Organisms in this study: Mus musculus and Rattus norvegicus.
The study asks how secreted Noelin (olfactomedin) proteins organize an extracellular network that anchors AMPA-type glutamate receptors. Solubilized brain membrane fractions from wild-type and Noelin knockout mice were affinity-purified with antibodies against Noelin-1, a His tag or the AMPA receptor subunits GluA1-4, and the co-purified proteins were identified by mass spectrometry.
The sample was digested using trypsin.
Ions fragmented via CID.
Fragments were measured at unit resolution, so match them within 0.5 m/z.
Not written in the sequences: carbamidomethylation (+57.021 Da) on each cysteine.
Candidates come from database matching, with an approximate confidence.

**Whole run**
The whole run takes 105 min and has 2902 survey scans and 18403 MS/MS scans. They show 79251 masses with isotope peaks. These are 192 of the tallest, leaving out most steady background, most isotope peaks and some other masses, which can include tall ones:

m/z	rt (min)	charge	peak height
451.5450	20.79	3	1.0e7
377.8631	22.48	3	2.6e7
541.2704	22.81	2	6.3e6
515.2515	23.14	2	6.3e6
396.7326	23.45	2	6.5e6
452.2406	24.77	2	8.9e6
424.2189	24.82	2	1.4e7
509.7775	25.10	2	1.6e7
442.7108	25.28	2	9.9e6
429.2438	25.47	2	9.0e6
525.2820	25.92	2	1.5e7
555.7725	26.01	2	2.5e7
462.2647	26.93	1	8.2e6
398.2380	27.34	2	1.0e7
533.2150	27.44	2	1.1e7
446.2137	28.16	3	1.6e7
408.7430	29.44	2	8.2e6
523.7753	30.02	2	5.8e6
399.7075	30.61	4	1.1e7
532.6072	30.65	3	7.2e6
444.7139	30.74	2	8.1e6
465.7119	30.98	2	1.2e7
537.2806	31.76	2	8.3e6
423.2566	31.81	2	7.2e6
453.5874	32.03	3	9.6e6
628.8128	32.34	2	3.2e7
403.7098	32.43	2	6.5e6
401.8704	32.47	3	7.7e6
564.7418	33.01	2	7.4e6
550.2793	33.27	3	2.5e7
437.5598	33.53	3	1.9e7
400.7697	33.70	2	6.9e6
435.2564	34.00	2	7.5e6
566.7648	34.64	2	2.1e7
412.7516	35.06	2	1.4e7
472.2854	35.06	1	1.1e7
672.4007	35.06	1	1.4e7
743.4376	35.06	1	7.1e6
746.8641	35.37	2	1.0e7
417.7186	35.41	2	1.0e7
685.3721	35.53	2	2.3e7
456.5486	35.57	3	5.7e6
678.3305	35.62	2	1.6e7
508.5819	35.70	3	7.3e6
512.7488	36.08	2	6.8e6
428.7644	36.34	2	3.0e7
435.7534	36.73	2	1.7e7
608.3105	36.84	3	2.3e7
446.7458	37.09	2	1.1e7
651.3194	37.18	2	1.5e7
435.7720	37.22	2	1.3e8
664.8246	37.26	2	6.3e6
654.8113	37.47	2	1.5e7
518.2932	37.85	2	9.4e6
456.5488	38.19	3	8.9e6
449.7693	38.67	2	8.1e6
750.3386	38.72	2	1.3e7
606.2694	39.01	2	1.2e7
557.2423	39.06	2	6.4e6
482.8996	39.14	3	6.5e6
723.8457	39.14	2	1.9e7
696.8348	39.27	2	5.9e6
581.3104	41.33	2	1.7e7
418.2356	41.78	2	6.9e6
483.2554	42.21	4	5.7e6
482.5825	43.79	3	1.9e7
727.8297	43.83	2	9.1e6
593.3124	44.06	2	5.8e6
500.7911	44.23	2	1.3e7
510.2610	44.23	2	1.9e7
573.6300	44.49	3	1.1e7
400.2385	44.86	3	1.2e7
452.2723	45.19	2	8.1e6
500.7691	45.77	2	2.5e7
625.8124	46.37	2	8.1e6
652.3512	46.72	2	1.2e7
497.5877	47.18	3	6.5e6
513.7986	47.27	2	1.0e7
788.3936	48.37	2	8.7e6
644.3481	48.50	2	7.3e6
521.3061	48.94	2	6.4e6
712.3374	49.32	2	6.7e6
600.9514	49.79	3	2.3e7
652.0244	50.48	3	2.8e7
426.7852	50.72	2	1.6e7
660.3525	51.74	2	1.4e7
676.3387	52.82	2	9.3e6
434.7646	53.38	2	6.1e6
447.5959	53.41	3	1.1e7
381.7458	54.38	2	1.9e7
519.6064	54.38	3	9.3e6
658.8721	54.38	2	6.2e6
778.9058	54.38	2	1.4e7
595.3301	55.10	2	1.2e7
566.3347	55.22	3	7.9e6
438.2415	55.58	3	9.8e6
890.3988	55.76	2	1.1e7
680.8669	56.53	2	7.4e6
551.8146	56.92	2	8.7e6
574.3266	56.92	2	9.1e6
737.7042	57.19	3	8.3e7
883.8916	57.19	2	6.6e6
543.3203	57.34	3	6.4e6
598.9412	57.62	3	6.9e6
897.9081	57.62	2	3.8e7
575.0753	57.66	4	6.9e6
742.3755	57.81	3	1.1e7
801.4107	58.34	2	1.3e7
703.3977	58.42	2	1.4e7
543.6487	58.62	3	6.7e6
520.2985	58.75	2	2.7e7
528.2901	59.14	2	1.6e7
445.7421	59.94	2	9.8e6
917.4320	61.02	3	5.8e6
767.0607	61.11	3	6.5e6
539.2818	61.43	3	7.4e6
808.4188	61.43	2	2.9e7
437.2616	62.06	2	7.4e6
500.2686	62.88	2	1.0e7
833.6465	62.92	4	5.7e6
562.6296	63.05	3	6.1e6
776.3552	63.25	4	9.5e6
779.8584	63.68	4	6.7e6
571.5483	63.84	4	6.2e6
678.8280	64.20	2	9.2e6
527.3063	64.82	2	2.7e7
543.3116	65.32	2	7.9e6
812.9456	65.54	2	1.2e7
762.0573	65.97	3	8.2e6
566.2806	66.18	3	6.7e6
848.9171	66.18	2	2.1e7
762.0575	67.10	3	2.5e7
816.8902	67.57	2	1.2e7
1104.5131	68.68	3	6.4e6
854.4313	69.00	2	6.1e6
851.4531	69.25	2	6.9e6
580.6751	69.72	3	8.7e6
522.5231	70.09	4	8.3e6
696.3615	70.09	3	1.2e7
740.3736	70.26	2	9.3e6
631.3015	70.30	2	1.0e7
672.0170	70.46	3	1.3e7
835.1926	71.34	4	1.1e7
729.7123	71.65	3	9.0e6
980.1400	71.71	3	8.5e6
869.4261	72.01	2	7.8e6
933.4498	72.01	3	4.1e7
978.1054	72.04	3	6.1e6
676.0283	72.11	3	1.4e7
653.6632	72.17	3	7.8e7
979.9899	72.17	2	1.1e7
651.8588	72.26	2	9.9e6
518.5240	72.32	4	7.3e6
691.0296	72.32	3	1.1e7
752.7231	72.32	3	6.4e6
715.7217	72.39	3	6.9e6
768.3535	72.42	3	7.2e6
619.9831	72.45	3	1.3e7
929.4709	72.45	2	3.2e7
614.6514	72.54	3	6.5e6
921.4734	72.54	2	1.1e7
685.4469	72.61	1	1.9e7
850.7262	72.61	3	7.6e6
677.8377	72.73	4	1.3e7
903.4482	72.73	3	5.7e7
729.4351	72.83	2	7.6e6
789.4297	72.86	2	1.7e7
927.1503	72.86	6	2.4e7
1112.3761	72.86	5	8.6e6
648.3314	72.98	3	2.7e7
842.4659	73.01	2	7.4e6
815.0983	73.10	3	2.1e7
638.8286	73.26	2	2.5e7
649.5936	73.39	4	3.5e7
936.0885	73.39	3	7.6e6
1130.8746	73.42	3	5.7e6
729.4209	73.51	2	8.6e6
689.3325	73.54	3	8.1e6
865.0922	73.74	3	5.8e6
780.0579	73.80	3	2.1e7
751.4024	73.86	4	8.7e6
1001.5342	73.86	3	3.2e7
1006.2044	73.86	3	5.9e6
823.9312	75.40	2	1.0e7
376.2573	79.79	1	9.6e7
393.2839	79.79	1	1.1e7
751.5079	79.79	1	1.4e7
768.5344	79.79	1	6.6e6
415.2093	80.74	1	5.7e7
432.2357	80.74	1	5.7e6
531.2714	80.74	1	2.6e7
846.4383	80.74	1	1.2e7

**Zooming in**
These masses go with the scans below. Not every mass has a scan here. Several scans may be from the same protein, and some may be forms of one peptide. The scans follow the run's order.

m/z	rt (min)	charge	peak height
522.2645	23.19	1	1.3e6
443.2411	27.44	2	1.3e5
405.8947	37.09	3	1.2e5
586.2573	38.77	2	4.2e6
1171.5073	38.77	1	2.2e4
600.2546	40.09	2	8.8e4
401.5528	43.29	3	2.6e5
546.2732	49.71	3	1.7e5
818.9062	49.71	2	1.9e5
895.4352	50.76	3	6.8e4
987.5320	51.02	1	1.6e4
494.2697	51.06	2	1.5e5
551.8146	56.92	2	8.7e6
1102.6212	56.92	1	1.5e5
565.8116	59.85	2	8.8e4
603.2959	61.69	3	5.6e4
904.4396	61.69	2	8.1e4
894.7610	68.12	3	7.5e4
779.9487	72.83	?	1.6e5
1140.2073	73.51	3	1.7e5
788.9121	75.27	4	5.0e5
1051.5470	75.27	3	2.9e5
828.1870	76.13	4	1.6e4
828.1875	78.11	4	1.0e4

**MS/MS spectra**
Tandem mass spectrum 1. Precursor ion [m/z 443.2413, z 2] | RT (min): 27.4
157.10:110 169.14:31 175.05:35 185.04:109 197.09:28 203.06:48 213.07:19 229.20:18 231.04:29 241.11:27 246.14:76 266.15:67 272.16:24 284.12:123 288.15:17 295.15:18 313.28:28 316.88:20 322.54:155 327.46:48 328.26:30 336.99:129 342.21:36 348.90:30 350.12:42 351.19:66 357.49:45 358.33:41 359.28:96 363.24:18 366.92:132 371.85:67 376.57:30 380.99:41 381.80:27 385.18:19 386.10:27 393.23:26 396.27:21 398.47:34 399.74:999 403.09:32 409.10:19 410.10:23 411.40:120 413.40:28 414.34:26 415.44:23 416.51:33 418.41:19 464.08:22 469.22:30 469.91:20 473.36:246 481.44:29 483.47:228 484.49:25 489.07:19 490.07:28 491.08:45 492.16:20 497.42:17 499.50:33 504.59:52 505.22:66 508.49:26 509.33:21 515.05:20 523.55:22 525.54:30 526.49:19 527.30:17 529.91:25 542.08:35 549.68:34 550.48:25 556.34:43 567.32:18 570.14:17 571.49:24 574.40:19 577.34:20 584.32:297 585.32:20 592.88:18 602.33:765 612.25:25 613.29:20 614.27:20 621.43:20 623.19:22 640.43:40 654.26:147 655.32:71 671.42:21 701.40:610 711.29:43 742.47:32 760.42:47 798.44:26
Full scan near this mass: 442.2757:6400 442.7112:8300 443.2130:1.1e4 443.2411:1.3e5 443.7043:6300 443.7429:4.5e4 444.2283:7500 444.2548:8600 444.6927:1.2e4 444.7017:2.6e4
Explained peaks: y(1) = 175.05, y(2) = 246.14, y(3) = 359.28, y(4) = 473.36, y(5) = 602.33, y(6) = 701.40, y(7) = 798.44, y(7)^2 = 399.74, b(2) = 185.04, b(3) = 284.12, b(6) = 640.43, b(7) = 711.29, y(5)-18 = 584.32, b(3)-18 = 266.15, a(2) or y(1)-18 = 157.10
Candidate peptides:
* SPVT[+27.9949]NIAR [good]
Source protein: AP-2 complex subunit mu (Ap2m1, P84091)

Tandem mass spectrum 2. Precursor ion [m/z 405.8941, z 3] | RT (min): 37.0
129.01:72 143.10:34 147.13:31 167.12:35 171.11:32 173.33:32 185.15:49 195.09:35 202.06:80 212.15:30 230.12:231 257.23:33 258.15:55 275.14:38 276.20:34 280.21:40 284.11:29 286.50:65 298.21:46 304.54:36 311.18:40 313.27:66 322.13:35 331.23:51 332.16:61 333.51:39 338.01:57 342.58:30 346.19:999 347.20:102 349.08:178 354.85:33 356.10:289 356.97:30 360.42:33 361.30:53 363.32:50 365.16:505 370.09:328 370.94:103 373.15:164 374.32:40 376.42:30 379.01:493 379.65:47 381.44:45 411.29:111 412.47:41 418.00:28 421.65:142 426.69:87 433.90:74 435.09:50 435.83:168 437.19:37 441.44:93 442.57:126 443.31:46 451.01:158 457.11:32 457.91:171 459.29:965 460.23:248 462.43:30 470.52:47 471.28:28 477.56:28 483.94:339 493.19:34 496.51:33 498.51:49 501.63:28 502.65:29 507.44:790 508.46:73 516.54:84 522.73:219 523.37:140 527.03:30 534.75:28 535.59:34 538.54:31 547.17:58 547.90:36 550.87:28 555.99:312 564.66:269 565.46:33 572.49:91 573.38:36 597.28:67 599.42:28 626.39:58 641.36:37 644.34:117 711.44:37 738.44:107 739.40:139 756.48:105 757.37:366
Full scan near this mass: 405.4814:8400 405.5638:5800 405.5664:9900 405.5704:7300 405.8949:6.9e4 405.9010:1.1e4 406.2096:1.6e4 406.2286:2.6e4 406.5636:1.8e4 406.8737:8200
Explained peaks: y(1) = 147.13, y(2) = 275.14, y(3) = 346.19, y(4) = 459.29, y(4)^2 = 230.12, y(5) = 572.49, y(7) = 756.48, y(9)^2 = 516.54, b(2) = 185.15, b(3) = 332.16, b(6) = 644.34, b(7) = 757.37, b(8)^2 = 435.83, y(7)-18 = 738.44, y(9)-18^2 = 507.44, y(10)-18^2 = 555.99, b(8)-18^2 = 426.69, y(7)^2 or b(7)^2 = 379.01, b(7)-18 or y(7)-17 = 739.40, y(5) M+1 = 573.38
Candidate peptides:
* SN[-17.0265]FKPSLLAQK [tentative]
Source protein: AP-2 complex subunit mu (Ap2m1, P84091), if the peptide is right

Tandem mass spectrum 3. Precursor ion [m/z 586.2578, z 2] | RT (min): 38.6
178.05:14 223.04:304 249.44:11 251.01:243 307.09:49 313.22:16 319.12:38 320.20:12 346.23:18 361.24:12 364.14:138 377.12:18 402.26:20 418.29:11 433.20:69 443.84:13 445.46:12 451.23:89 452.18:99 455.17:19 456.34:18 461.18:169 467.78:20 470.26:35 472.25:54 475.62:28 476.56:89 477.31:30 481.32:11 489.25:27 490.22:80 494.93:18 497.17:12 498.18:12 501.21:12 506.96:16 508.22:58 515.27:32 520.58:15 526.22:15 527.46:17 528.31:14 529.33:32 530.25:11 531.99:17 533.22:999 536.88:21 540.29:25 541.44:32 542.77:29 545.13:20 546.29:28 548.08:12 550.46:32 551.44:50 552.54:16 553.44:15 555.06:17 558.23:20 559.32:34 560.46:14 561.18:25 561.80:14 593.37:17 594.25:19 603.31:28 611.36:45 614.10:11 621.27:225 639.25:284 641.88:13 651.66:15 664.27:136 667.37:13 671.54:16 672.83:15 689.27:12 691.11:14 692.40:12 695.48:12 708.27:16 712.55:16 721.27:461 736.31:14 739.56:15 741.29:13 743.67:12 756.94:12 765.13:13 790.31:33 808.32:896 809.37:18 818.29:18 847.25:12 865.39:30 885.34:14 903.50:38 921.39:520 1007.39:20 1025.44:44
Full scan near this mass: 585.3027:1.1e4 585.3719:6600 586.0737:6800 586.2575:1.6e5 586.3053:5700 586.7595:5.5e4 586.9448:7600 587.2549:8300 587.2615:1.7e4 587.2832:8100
Explained peaks: y(2) = 307.09, y(4) = 533.22, y(5) = 664.27, y(6) = 721.27, y(7) = 808.32, y(8) = 921.39, y(8)^2 = 461.18, y(9)^2 = 542.77, b(2) = 251.01, b(3) = 364.14, b(4) = 451.23, b(5) = 508.22, b(6) = 639.25, b(8) = 865.39, b(9) = 1025.44, y(4)-18 = 515.27, y(7)-18 = 790.31, y(8)-18 = 903.50, y(8)-18^2 = 452.18, b(4)-18 = 433.20, b(5)-18 = 490.22, b(6)-18 = 621.27, b(9)-18 = 1007.39, a(2) = 223.04, a(6) = 611.36, y(7) M+1 = 809.37
Candidate peptides:
* SYLSGMPECK [firm]
Source protein: AP-2 complex subunit mu (Ap2m1, P84091)

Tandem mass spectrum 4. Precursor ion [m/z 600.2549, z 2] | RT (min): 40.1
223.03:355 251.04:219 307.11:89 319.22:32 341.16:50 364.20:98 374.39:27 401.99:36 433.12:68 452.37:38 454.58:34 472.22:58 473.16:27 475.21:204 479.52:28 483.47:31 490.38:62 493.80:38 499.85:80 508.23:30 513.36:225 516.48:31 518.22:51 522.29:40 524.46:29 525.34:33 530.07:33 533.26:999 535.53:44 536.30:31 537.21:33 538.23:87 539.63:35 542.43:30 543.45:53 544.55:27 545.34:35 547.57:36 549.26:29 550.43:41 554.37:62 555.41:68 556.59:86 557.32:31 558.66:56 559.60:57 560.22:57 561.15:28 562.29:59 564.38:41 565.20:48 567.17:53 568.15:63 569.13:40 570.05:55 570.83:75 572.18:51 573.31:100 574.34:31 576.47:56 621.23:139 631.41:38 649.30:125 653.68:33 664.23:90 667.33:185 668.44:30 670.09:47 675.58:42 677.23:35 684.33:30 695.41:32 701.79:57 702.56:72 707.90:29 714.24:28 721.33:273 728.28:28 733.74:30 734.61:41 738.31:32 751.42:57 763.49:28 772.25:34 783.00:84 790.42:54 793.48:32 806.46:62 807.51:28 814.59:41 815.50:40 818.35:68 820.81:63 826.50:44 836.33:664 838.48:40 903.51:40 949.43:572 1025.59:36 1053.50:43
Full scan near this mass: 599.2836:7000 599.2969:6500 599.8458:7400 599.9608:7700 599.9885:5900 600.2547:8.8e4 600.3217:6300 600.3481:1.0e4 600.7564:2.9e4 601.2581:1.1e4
Against scan 3, the neutral mass is about 27.99 Da heavier. Shared peaks include scan 3's b(2), b(3), y(2), y(4), y(5) and y(6). Shifted by that mass, divided by the ion's charge: scan 3's b(6) to 667.33, b(9) to 1053.50, y(7) to 836.33, y(8) to 949.43, y(8)^2 to 475.21.
Explained peaks: y(2) = 307.11, y(4) = 533.26, y(5) = 664.23, y(6) = 721.33, y(7) = 836.33, y(8) = 949.43, y(8)^2 = 475.21, b(2) = 251.04, b(3) = 364.20, b(6) = 667.33, b(9) = 1053.50, y(7)-18 = 818.35, b(5)-18 = 518.22, b(6)-18 = 649.30, a(2) = 223.03, b(6) M+1 = 668.44
Candidate peptides:
* SYLS[+27.9949]GMPECK [good]
Source protein: AP-2 complex subunit mu (Ap2m1, P84091)

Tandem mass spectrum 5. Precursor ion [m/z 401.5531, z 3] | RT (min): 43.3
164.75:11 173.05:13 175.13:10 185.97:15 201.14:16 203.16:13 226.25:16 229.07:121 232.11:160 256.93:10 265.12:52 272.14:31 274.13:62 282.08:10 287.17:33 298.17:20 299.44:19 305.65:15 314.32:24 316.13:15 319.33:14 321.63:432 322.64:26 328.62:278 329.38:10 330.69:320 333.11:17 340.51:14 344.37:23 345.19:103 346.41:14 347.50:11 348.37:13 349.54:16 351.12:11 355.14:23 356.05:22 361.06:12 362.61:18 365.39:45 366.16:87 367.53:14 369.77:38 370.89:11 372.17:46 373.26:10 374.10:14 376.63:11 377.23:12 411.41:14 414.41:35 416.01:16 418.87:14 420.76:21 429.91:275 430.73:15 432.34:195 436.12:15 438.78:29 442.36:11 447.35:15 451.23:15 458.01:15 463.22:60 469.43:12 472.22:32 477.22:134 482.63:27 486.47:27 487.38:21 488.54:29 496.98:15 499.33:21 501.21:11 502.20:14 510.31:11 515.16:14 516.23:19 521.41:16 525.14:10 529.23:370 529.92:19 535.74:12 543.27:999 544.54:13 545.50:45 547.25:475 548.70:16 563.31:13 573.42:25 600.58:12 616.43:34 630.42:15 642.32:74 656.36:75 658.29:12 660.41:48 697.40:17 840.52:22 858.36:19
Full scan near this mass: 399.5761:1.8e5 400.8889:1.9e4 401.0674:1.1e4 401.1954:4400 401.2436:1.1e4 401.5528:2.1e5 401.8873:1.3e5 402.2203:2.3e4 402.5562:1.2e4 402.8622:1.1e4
Explained peaks: y(2) = 232.11, y(3) = 345.19, y(5) = 547.25, y(5)^2 = 274.13, b(5) = 656.36, b(5)^2 = 328.62, b(6)^2 = 372.17, b(7)^2 = 429.91, b(8)^2 = 486.47, b(8)-18^2 = 477.22, a(4) = 499.33
Candidate peptides:
* EKRLT[+27.9949]SDLGR [fair]
* [+27.9949]-EKRLTSDLGR [speculative]
* EK[+27.9949]RLTSDLGR [speculative]
The fragments leave the site open.
Source protein: Ribosome-binding protein 1 (Rrbp1, Q99PL5)

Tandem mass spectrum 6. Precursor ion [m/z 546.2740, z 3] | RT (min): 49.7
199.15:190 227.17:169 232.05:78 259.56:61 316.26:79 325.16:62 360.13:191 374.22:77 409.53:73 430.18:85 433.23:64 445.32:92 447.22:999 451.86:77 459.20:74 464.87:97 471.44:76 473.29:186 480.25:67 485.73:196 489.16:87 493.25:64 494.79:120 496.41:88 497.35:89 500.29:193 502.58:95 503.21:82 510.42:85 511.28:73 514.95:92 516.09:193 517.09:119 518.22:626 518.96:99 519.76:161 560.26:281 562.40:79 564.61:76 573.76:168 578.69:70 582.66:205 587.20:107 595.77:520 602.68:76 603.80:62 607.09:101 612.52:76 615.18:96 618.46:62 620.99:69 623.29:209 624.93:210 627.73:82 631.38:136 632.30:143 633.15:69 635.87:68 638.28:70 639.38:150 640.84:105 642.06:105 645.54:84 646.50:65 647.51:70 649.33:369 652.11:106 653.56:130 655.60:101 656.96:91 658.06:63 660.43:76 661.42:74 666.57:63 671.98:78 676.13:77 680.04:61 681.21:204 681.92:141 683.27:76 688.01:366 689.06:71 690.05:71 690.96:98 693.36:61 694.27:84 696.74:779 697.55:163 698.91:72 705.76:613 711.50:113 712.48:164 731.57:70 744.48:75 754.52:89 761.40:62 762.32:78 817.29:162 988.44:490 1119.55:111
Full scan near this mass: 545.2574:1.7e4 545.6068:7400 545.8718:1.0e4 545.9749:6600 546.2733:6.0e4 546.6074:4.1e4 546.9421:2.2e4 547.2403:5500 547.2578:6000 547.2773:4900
Explained peaks: y(2) = 232.05, y(3) = 360.13, y(4) = 447.22, y(5) = 518.22, y(6) = 649.33, y(6)^2 = 325.16, y(8)^2 = 433.23, y(11)^2 = 582.66, y(13)^2 = 705.76, y(14)^2 = 762.32, b(2) = 227.17, b(3) = 374.22, b(4) = 473.29, b(9) = 988.44, b(9)^2 = 494.79, b(10) = 1119.55, b(10)^2 = 560.26, b(11)^2 = 595.77, b(12)^2 = 639.38, b(9)-18^2 = 485.73, b(13)-18^2 = 694.27, a(2) = 199.15, a(4) = 445.32, b(8)^2 or y(4)-17 = 430.18, y(12)^2 or y(6)-17 = 632.30
Candidate peptides:
* ILFVNQGSEMASQGR [firm]
Source protein: Ufm1-specific protease 2 (Ufsp2, Q99K23)

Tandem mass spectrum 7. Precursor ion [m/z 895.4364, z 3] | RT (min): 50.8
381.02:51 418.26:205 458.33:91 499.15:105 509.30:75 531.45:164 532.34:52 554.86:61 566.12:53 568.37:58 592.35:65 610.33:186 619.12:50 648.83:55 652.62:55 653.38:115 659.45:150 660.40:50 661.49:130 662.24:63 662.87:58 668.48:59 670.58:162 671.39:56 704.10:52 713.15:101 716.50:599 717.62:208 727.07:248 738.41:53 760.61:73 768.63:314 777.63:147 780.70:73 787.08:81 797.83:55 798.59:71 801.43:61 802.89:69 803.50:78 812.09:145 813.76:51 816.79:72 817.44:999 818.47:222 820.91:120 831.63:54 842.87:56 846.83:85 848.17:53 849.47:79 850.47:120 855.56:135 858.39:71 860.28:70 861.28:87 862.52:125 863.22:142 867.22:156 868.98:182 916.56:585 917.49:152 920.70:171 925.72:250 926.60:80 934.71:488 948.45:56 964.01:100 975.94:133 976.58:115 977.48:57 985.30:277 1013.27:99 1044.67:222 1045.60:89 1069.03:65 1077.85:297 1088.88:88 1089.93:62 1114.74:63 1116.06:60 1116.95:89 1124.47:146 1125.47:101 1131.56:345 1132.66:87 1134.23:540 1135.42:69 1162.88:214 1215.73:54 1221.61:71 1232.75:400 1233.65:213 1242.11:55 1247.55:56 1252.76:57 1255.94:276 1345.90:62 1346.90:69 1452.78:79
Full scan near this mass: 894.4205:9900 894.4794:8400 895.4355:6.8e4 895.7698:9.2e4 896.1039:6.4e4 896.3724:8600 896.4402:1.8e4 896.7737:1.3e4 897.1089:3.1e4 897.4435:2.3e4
Explained peaks: y(3) = 418.26, y(4) = 531.45, y(5) = 659.45, y(6) = 716.50, y(7) = 817.44, y(8) = 916.56, y(9) = 1044.67, y(10) = 1131.56, y(11) = 1232.75, y(12) = 1345.90, y(19)^2 = 1088.88, b(4) = 509.30, b(5) = 610.33, b(6) = 738.41, b(9) = 1124.47, b(11)^2 = 670.58, b(12) = 1452.78, b(12)^2 = 727.07, b(13)^2 = 777.63, b(14)^2 = 820.91, b(16)^2 = 934.71, b(17)^2 = 985.30, b(19)^2 = 1077.85, b(20)^2 = 1134.23, b(21)^2 = 1162.88, b(22)^2 = 1255.94, b(5)-18 = 592.35, b(7)-18 = 849.47, b(7)-17 = 850.47, b(11)-18^2 = 661.49, b(13)-18^2 = 768.63, b(14)-18^2 = 812.09, b(16)-18^2 = 925.72, y(4) M+1 = 532.34, y(5) M+1 = 660.40, y(6) M+1 = 717.62, y(7) M+1 = 818.47, y(8) M+1 = 917.49, y(9) M+1 = 1045.60, b(9) M+1 = 1125.47, y(10) M+1 = 1132.66, y(11) M+1 = 1233.65
Candidate peptides:
* [+27.9949]-SQHQTKEEQSQITSQVTGQIGWR [tentative]
* S[+27.9949]QHQTKEEQSQITSQVTGQIGWR [speculative]
The fragments leave the site open.
Source protein: AP-2 complex subunit mu (Ap2m1, P84091)

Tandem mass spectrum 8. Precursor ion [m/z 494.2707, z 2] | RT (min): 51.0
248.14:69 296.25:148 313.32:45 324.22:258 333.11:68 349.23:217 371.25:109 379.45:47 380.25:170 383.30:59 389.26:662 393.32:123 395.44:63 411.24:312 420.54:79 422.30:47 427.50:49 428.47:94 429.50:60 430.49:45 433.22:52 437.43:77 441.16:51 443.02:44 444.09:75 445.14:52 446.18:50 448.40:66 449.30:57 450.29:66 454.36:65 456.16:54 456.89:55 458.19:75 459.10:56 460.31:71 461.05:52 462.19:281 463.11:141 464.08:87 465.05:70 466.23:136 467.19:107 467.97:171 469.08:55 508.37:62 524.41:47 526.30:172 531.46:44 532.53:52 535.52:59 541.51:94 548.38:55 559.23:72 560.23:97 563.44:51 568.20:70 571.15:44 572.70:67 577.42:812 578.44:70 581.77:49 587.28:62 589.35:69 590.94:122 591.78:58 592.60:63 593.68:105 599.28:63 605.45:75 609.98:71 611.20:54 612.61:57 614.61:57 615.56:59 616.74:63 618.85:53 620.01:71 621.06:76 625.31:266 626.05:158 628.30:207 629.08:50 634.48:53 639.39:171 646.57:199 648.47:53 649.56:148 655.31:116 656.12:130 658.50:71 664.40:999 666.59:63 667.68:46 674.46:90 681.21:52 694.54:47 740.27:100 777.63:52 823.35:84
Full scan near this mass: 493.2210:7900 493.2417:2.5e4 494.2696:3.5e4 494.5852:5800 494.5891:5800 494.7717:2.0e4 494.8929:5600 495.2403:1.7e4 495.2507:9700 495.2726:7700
Explained peaks: y(2) = 248.14, y(3) = 349.23, y(4) = 462.19, y(5) = 577.42, y(6) = 664.40, y(7)^2 = 389.26, b(3) = 324.22, b(4) = 411.24, b(5) = 526.30, b(6) = 639.39, b(7) = 740.27, b(4)-18 = 393.32, a(3) = 296.25, y(5) M+1 = 578.44
Candidate peptides:
* [-17.0265]-QVLSDLTTK [firm]
Source protein: Ufm1-specific protease 2 (Ufsp2, Q99K23)

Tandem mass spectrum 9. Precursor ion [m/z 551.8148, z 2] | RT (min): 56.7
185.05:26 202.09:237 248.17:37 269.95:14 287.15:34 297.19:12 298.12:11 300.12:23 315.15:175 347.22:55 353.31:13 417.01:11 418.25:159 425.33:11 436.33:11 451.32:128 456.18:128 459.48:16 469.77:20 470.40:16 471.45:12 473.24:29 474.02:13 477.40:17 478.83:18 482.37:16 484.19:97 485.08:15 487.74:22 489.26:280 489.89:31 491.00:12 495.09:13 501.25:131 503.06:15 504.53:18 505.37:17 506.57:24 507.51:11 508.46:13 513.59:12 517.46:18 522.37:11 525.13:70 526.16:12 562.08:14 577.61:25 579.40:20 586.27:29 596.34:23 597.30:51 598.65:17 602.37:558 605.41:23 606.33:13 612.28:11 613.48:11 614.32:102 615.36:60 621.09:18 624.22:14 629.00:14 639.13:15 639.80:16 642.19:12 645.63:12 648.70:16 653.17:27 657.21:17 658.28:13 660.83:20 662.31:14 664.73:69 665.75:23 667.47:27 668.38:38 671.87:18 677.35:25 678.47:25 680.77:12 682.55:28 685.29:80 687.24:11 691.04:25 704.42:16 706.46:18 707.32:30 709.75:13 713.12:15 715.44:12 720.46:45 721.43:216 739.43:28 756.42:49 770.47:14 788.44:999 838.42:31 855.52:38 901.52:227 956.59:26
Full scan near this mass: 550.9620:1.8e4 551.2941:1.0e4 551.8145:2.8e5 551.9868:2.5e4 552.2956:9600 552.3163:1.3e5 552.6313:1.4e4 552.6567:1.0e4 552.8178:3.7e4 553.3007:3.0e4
Explained peaks: y(2) = 248.17, y(3) = 347.22, y(4) = 418.25, y(5) = 489.26, y(6) = 602.37, y(7) = 788.44, y(8) = 901.52, y(8)^2 = 451.32, b(2) = 202.09, b(3) = 315.15, b(4) = 501.25, b(5) = 614.32, b(6) = 685.29, b(7) = 756.42, b(8) = 855.52, b(9) = 956.59, b(2)-17 = 185.05, b(4)-17 = 484.19, b(5)-18 = 596.34, b(5)-17 = 597.30, b(6)-18 = 667.47, b(6)-17 = 668.38, b(7)-17 = 739.43, b(8)-17 = 838.42, a(3) = 287.15, a(4) = 473.24, a(5) = 586.27, b(4)-17 M+1 = 485.08
Candidate peptides:
* SNIWLAAVTK [firm]
Source protein: AP-2 complex subunit mu (Ap2m1, P84091)

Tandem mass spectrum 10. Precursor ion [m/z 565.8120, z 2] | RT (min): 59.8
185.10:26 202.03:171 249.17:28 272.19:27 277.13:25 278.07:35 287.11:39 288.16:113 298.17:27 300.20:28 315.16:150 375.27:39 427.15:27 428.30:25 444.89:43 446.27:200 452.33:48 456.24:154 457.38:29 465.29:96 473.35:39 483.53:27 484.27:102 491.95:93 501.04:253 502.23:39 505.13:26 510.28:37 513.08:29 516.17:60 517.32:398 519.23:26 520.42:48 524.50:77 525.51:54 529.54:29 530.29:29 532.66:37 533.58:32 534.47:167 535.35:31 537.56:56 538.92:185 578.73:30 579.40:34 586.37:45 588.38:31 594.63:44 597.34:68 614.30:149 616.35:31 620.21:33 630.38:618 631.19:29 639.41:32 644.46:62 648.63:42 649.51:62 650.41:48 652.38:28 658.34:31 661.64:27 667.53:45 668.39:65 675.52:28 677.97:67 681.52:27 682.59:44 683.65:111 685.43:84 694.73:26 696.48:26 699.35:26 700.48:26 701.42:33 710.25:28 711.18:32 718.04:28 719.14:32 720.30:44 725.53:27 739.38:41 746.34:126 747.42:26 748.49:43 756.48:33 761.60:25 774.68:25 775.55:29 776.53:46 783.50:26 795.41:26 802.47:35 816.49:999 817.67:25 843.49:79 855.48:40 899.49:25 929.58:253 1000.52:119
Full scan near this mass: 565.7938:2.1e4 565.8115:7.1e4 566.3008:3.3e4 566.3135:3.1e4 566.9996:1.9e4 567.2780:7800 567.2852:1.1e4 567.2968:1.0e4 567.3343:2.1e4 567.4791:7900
Compared with scan 9, this peptide measures about 27.99 Da heavier. Recurring here: that scan's b(2), b(3), b(5), b(6), b(7) and b(8). Shifted by that mass: scan 9's y(3) to 375.27, y(4) to 446.27, y(5) to 517.32, y(6) to 630.38, y(7) to 816.49.
Explained peaks: y(3) = 375.27, y(4) = 446.27, y(5) = 517.32, y(6) = 630.38, y(7) = 816.49, y(8) = 929.58, y(8)^2 = 465.29, b(2) = 202.03, b(3) = 315.16, b(5) = 614.30, b(6) = 685.43, b(7) = 756.48, b(8) = 855.48, y(8)-18^2 = 456.24, b(2)-17 = 185.10, b(3)-17 = 298.17, b(4)-17 = 484.27, b(5)-17 = 597.34, b(6)-17 = 668.39, b(7)-17 = 739.38, a(4) = 473.35, y(6) M+1 = 631.19, y(7) M+1 = 817.67
Candidate peptides:
* SNIWLAAVT[+27.9949]K [good]
Source protein: AP-2 complex subunit mu (Ap2m1, P84091)

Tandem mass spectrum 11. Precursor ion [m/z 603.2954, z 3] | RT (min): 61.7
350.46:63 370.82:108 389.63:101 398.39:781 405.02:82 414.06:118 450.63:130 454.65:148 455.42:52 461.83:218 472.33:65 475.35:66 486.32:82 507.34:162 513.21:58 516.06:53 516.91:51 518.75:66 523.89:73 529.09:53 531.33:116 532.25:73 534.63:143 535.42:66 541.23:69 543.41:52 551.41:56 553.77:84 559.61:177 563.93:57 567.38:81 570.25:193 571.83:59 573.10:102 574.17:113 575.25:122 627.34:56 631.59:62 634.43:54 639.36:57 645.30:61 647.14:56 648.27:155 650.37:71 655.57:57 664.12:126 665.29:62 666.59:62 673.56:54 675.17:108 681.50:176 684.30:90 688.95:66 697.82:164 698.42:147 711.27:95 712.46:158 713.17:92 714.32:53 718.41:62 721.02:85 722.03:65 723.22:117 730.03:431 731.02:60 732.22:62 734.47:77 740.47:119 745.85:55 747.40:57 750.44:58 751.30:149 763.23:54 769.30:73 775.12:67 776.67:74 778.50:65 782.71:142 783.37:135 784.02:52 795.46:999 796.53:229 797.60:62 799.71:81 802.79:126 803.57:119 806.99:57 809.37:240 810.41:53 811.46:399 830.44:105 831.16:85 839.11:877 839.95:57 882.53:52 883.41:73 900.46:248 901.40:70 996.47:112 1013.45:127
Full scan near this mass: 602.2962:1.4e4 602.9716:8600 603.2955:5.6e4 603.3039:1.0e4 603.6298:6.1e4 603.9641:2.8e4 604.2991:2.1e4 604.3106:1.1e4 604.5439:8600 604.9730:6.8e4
Explained peaks: y(5) = 570.25, y(6) = 698.42, y(7) = 795.46, y(7)^2 = 398.39, y(11)^2 = 648.27, y(12)^2 = 730.03, y(13)^2 = 811.46, b(4) = 513.21, b(5) = 627.34, b(7) = 900.46, b(7)^2 = 450.63, b(8) = 1013.45, b(8)^2 = 507.34, b(11)^2 = 697.82, b(14)^2 = 839.11, y(7) M+1 = 796.53, b(7) M+1 = 901.40
Candidate peptides:
* DAYYNLCLPQRPNAL [firm]
Source protein: Ufm1-specific protease 2 (Ufsp2, Q99K23)

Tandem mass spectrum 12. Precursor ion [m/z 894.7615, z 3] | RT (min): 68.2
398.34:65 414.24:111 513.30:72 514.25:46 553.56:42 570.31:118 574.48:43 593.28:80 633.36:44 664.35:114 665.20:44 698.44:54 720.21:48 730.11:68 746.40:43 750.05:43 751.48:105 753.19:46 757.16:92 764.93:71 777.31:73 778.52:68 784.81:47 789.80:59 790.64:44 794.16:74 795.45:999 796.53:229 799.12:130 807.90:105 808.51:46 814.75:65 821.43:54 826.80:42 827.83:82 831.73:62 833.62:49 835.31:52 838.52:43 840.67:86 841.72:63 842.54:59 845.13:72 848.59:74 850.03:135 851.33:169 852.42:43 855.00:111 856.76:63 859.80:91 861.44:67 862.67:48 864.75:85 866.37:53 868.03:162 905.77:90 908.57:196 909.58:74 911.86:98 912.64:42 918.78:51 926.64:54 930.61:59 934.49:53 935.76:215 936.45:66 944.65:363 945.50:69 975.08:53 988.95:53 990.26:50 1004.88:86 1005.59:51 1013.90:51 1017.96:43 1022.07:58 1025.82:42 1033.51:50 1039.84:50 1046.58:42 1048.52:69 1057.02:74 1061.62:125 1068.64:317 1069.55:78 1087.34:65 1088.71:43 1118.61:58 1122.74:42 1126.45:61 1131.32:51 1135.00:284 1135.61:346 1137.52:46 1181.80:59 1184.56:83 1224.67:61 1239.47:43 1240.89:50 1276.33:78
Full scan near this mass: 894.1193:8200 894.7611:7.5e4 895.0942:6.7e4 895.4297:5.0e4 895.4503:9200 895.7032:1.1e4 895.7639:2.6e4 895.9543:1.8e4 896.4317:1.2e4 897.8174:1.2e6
Against scan 11, this peptide measures about 874.40 Da heavier. The peaks in common include scan 11's y(5), y(6) and y(7). Shifted by that mass, divided by the ion's charge: scan 11's b(8)^2 to 944.65 (b(15)^2 here), b(11)^2 to 1135.00 (b(18)^2 here).
Explained peaks: y(4) = 414.24, y(5) = 570.31, y(6) = 698.44, y(7) = 795.45, y(8) = 908.57, y(9) = 1068.64, y(18)^2 = 1118.61, b(5) = 633.36, b(9) = 1061.62, b(12)^2 = 751.48, b(13)^2 = 807.90, b(15)^2 = 944.65, b(17)^2 = 1057.02, b(18)^2 = 1135.00, b(18)^3 = 757.16, b(21)^3 = 851.33, b(13)-18^2 = 799.12, y(7) M+1 = 796.53, y(8) M+1 = 909.58, y(9) M+1 = 1069.55
Candidate peptides:
* SPDFWNKDAYYNLCLPQRPNAL [firm]
Source protein: Ufm1-specific protease 2 (Ufsp2, Q99K23)

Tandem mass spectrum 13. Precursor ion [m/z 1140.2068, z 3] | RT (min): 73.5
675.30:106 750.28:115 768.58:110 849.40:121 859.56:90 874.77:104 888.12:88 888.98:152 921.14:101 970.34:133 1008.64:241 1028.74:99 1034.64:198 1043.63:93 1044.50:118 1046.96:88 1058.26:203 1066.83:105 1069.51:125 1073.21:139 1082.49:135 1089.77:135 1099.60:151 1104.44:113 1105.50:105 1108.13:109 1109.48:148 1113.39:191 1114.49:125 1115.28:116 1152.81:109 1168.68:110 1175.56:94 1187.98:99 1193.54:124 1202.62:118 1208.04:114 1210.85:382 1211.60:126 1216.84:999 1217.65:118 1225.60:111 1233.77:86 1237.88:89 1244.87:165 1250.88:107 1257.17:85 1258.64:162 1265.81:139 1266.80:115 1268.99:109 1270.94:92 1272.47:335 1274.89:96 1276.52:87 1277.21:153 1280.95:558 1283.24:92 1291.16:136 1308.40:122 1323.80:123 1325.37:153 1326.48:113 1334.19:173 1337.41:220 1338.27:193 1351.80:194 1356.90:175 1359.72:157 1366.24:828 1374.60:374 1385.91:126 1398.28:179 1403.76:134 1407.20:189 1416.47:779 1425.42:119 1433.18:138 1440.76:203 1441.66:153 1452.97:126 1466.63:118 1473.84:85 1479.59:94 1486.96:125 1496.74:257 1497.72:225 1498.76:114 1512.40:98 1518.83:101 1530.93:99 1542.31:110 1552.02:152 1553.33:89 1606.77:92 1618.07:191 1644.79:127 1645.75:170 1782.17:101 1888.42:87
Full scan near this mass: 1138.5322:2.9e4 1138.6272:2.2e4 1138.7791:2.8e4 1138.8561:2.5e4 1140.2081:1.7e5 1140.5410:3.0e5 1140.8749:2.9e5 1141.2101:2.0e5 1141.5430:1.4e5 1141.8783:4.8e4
Explained peaks: y(7) = 849.40, y(10) = 1168.68, y(11) = 1225.60, y(14) = 1440.76, y(16) = 1644.79, y(19)^2 = 1008.64, y(20)^2 = 1058.26, y(22)^2 = 1187.98, y(23)^2 = 1216.84, y(24)^2 = 1280.95, y(25)^2 = 1337.41, y(27)^2 = 1416.47, y(30)^2 = 1618.07, b(10) = 1044.50, b(13) = 1403.76, b(16)^2 = 888.12, b(20)^2 = 1046.96, y(14) M+1 = 1441.66
Candidate peptides:
* LADQCTGLQGFLVFHSFGGGTGS[+27.9949]GFTSLLMER [fair]
* LADQCTGLQGFLVFHSFGGGTGSGFTS[+27.9949]LLMER [speculative]
The fragments leave the site open.
Source protein: Tubulin alpha-1A chain (Tuba1a, P68369) (or a close relative), if the peptide is right

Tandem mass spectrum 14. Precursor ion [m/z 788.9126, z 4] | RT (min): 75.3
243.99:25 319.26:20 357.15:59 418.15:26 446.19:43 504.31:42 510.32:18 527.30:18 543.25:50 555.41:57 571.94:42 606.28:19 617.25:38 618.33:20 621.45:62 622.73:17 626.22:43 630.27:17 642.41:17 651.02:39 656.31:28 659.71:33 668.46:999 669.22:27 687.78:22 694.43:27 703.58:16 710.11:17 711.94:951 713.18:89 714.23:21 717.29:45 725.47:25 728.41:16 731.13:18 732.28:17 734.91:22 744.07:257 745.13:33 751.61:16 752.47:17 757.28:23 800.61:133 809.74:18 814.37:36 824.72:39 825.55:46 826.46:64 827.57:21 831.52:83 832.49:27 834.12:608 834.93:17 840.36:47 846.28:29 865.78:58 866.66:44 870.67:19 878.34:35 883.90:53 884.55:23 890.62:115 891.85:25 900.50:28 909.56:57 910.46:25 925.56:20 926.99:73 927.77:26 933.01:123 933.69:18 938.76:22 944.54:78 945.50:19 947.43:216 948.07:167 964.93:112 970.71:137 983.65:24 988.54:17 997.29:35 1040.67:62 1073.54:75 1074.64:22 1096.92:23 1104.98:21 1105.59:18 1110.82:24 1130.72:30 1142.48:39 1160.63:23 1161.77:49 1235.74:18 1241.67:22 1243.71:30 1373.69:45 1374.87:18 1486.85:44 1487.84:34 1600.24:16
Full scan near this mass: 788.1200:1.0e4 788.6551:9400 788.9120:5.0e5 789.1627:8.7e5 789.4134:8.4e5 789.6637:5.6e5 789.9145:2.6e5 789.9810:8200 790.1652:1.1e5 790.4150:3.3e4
Explained peaks: y(3) = 319.26, y(4) = 418.15, y(5) = 555.41, y(8) = 826.46, y(9) = 925.56, y(13)^2 = 668.46, y(14)^2 = 711.94, y(16)^2 = 834.12, y(17)^2 = 890.62, y(18)^2 = 947.43, y(20)^2 = 1040.67, y(22)^2 = 1161.77, y(26)^3 = 933.01, y(27)^3 = 970.71, b(3) = 357.15, b(4) = 504.31, b(5) = 617.25, b(7) = 831.52, b(8) = 944.54, b(9) = 1073.54, b(10) = 1160.63, b(12) = 1373.69, b(13) = 1486.85, b(13)^2 = 744.07, b(14)^2 = 800.61, b(16)^2 = 909.56, b(7)-17 = 814.37, b(11)-18 = 1241.67, b(16)-18^2 = 900.50, y(27)-17^3 or y(27)-18^3 = 964.93, b(5) M+1 = 618.33, y(8) M+1 = 827.57, b(7) M+1 = 832.49, b(8) M+1 = 945.50, b(9) M+1 = 1074.64, b(12) M+1 = 1374.87, b(13) M+1 = 1487.84
Candidate peptides:
* NELFLDVLESVNLLMSPQGQVLSAHVSGR [firm]
Source protein: AP-2 complex subunit mu (Ap2m1, P84091)

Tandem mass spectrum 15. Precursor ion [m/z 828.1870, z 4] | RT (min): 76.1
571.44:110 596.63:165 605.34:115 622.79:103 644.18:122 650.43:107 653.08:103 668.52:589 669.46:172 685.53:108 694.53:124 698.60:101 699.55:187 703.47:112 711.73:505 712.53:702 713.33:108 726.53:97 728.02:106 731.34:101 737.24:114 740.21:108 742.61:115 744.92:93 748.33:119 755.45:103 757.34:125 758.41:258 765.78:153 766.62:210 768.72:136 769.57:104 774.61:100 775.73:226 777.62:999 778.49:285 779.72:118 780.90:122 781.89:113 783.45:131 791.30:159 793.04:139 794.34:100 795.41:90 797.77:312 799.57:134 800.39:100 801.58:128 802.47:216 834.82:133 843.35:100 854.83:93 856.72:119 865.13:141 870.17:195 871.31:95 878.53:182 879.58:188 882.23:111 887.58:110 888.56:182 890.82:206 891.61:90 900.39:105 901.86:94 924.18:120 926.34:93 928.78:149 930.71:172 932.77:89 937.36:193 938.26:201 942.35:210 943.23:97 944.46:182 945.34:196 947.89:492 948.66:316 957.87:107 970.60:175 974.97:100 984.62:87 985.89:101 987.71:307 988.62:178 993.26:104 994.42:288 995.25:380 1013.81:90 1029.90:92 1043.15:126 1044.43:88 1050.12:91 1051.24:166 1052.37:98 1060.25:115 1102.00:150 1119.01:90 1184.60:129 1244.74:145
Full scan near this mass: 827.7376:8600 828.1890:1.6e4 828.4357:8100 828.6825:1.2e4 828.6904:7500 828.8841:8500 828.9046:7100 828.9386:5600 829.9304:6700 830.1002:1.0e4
Explained peaks: y(13)^2 = 668.52, y(15)^2 = 777.62, y(18)^2 = 947.89, b(7) = 888.56, b(17)^2 or b(8) = 987.71
Candidate peptides:
* RNELFLDVLESVNLLMSPQGQVLSAHVSGR picked at isotope +1 [tentative]
* RNELFLDVLESVN[+0.9840]LLMSPQGQVLSAHVSGR [speculative]
* RN[+0.9840]ELFLDVLESVNLLMSPQGQVLSAHVSGR [speculative]
Source protein: AP-2 complex subunit mu (Ap2m1, P84091), if the peptide is right

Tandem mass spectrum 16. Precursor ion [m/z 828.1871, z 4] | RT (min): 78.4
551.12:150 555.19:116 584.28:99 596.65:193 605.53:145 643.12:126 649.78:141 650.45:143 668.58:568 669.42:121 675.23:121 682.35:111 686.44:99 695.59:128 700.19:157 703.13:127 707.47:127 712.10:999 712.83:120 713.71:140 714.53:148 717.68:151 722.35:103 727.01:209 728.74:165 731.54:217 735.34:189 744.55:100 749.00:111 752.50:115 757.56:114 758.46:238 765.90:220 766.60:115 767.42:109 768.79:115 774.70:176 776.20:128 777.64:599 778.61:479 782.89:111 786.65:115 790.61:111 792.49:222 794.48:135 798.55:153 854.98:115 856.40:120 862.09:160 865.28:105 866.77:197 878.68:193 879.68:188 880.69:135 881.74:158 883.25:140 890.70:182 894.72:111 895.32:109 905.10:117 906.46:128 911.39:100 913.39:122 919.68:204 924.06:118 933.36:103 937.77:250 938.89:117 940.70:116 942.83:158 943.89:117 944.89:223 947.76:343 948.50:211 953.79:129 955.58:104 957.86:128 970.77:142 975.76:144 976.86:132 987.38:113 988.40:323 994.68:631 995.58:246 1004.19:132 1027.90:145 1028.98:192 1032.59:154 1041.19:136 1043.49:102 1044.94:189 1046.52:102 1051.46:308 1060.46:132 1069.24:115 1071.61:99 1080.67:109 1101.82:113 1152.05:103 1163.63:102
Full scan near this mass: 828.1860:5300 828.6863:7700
Explained peaks: none
Candidate peptides: no peptide assigned

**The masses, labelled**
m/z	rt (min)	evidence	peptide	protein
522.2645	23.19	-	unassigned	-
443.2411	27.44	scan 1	SPVT[+27.9949]NIAR	Ap2m1
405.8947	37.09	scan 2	SN[-17.0265]FKPSLLAQK (only a guess)	Ap2m1, if the peptide is right
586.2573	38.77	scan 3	SYLSGMPECK	Ap2m1
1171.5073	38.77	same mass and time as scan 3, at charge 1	SYLSGMPECK	Ap2m1
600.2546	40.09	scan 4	SYLS[+27.9949]GMPECK	Ap2m1
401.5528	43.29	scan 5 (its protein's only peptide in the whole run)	EKRLT[+27.9949]SDLGR (site uncertain)	Rrbp1 (rests on one peptide)
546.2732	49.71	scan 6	ILFVNQGSEMASQGR	Ufsp2
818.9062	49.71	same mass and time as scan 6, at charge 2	ILFVNQGSEMASQGR	Ufsp2
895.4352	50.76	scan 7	[+27.9949]-SQHQTKEEQSQITSQVTGQIGWR (site uncertain)	Ap2m1
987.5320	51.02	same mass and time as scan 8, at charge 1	[-17.0265]-QVLSDLTTK	Ufsp2
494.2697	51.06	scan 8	[-17.0265]-QVLSDLTTK	Ufsp2
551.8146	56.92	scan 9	SNIWLAAVTK	Ap2m1
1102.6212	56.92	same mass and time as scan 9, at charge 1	SNIWLAAVTK	Ap2m1
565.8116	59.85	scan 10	SNIWLAAVT[+27.9949]K	Ap2m1
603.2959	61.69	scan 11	DAYYNLCLPQRPNAL	Ufsp2
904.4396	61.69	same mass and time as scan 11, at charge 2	DAYYNLCLPQRPNAL	Ufsp2
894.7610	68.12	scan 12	SPDFWNKDAYYNLCLPQRPNAL	Ufsp2
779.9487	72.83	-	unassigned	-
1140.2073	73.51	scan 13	LADQCTGLQGFLVFHSFGGGTGS[+27.9949]GFTSLLMER (uncertain)	Tuba1a (or a close relative), if the peptide is right
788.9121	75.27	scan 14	NELFLDVLESVNLLMSPQGQVLSAHVSGR	Ap2m1
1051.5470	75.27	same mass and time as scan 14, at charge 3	NELFLDVLESVNLLMSPQGQVLSAHVSGR	Ap2m1
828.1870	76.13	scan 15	RNELFLDVLESVNLLMSPQGQVLSAHVSGR picked at isotope +1 (uncertain)	Ap2m1, if the peptide is right
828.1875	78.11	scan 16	unassigned	-

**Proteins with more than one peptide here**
- Scans 1, 3, 4, 7, 9, 10 and 14: 5 peptides of AP-2 complex subunit mu (Ap2m1, P84091). These scans cover residues 45-52, 61-70, 140-162, 171-199 and 204-213 of its 435 residues. Scans 2 and 15 may belong here too.
- Scans 6, 8, 11 and 12: 4 peptides of Ufm1-specific protease 2 (Ufsp2, Q99K23). These scans cover residues 31-39, 362-376 and 440-461 of its 461 residues.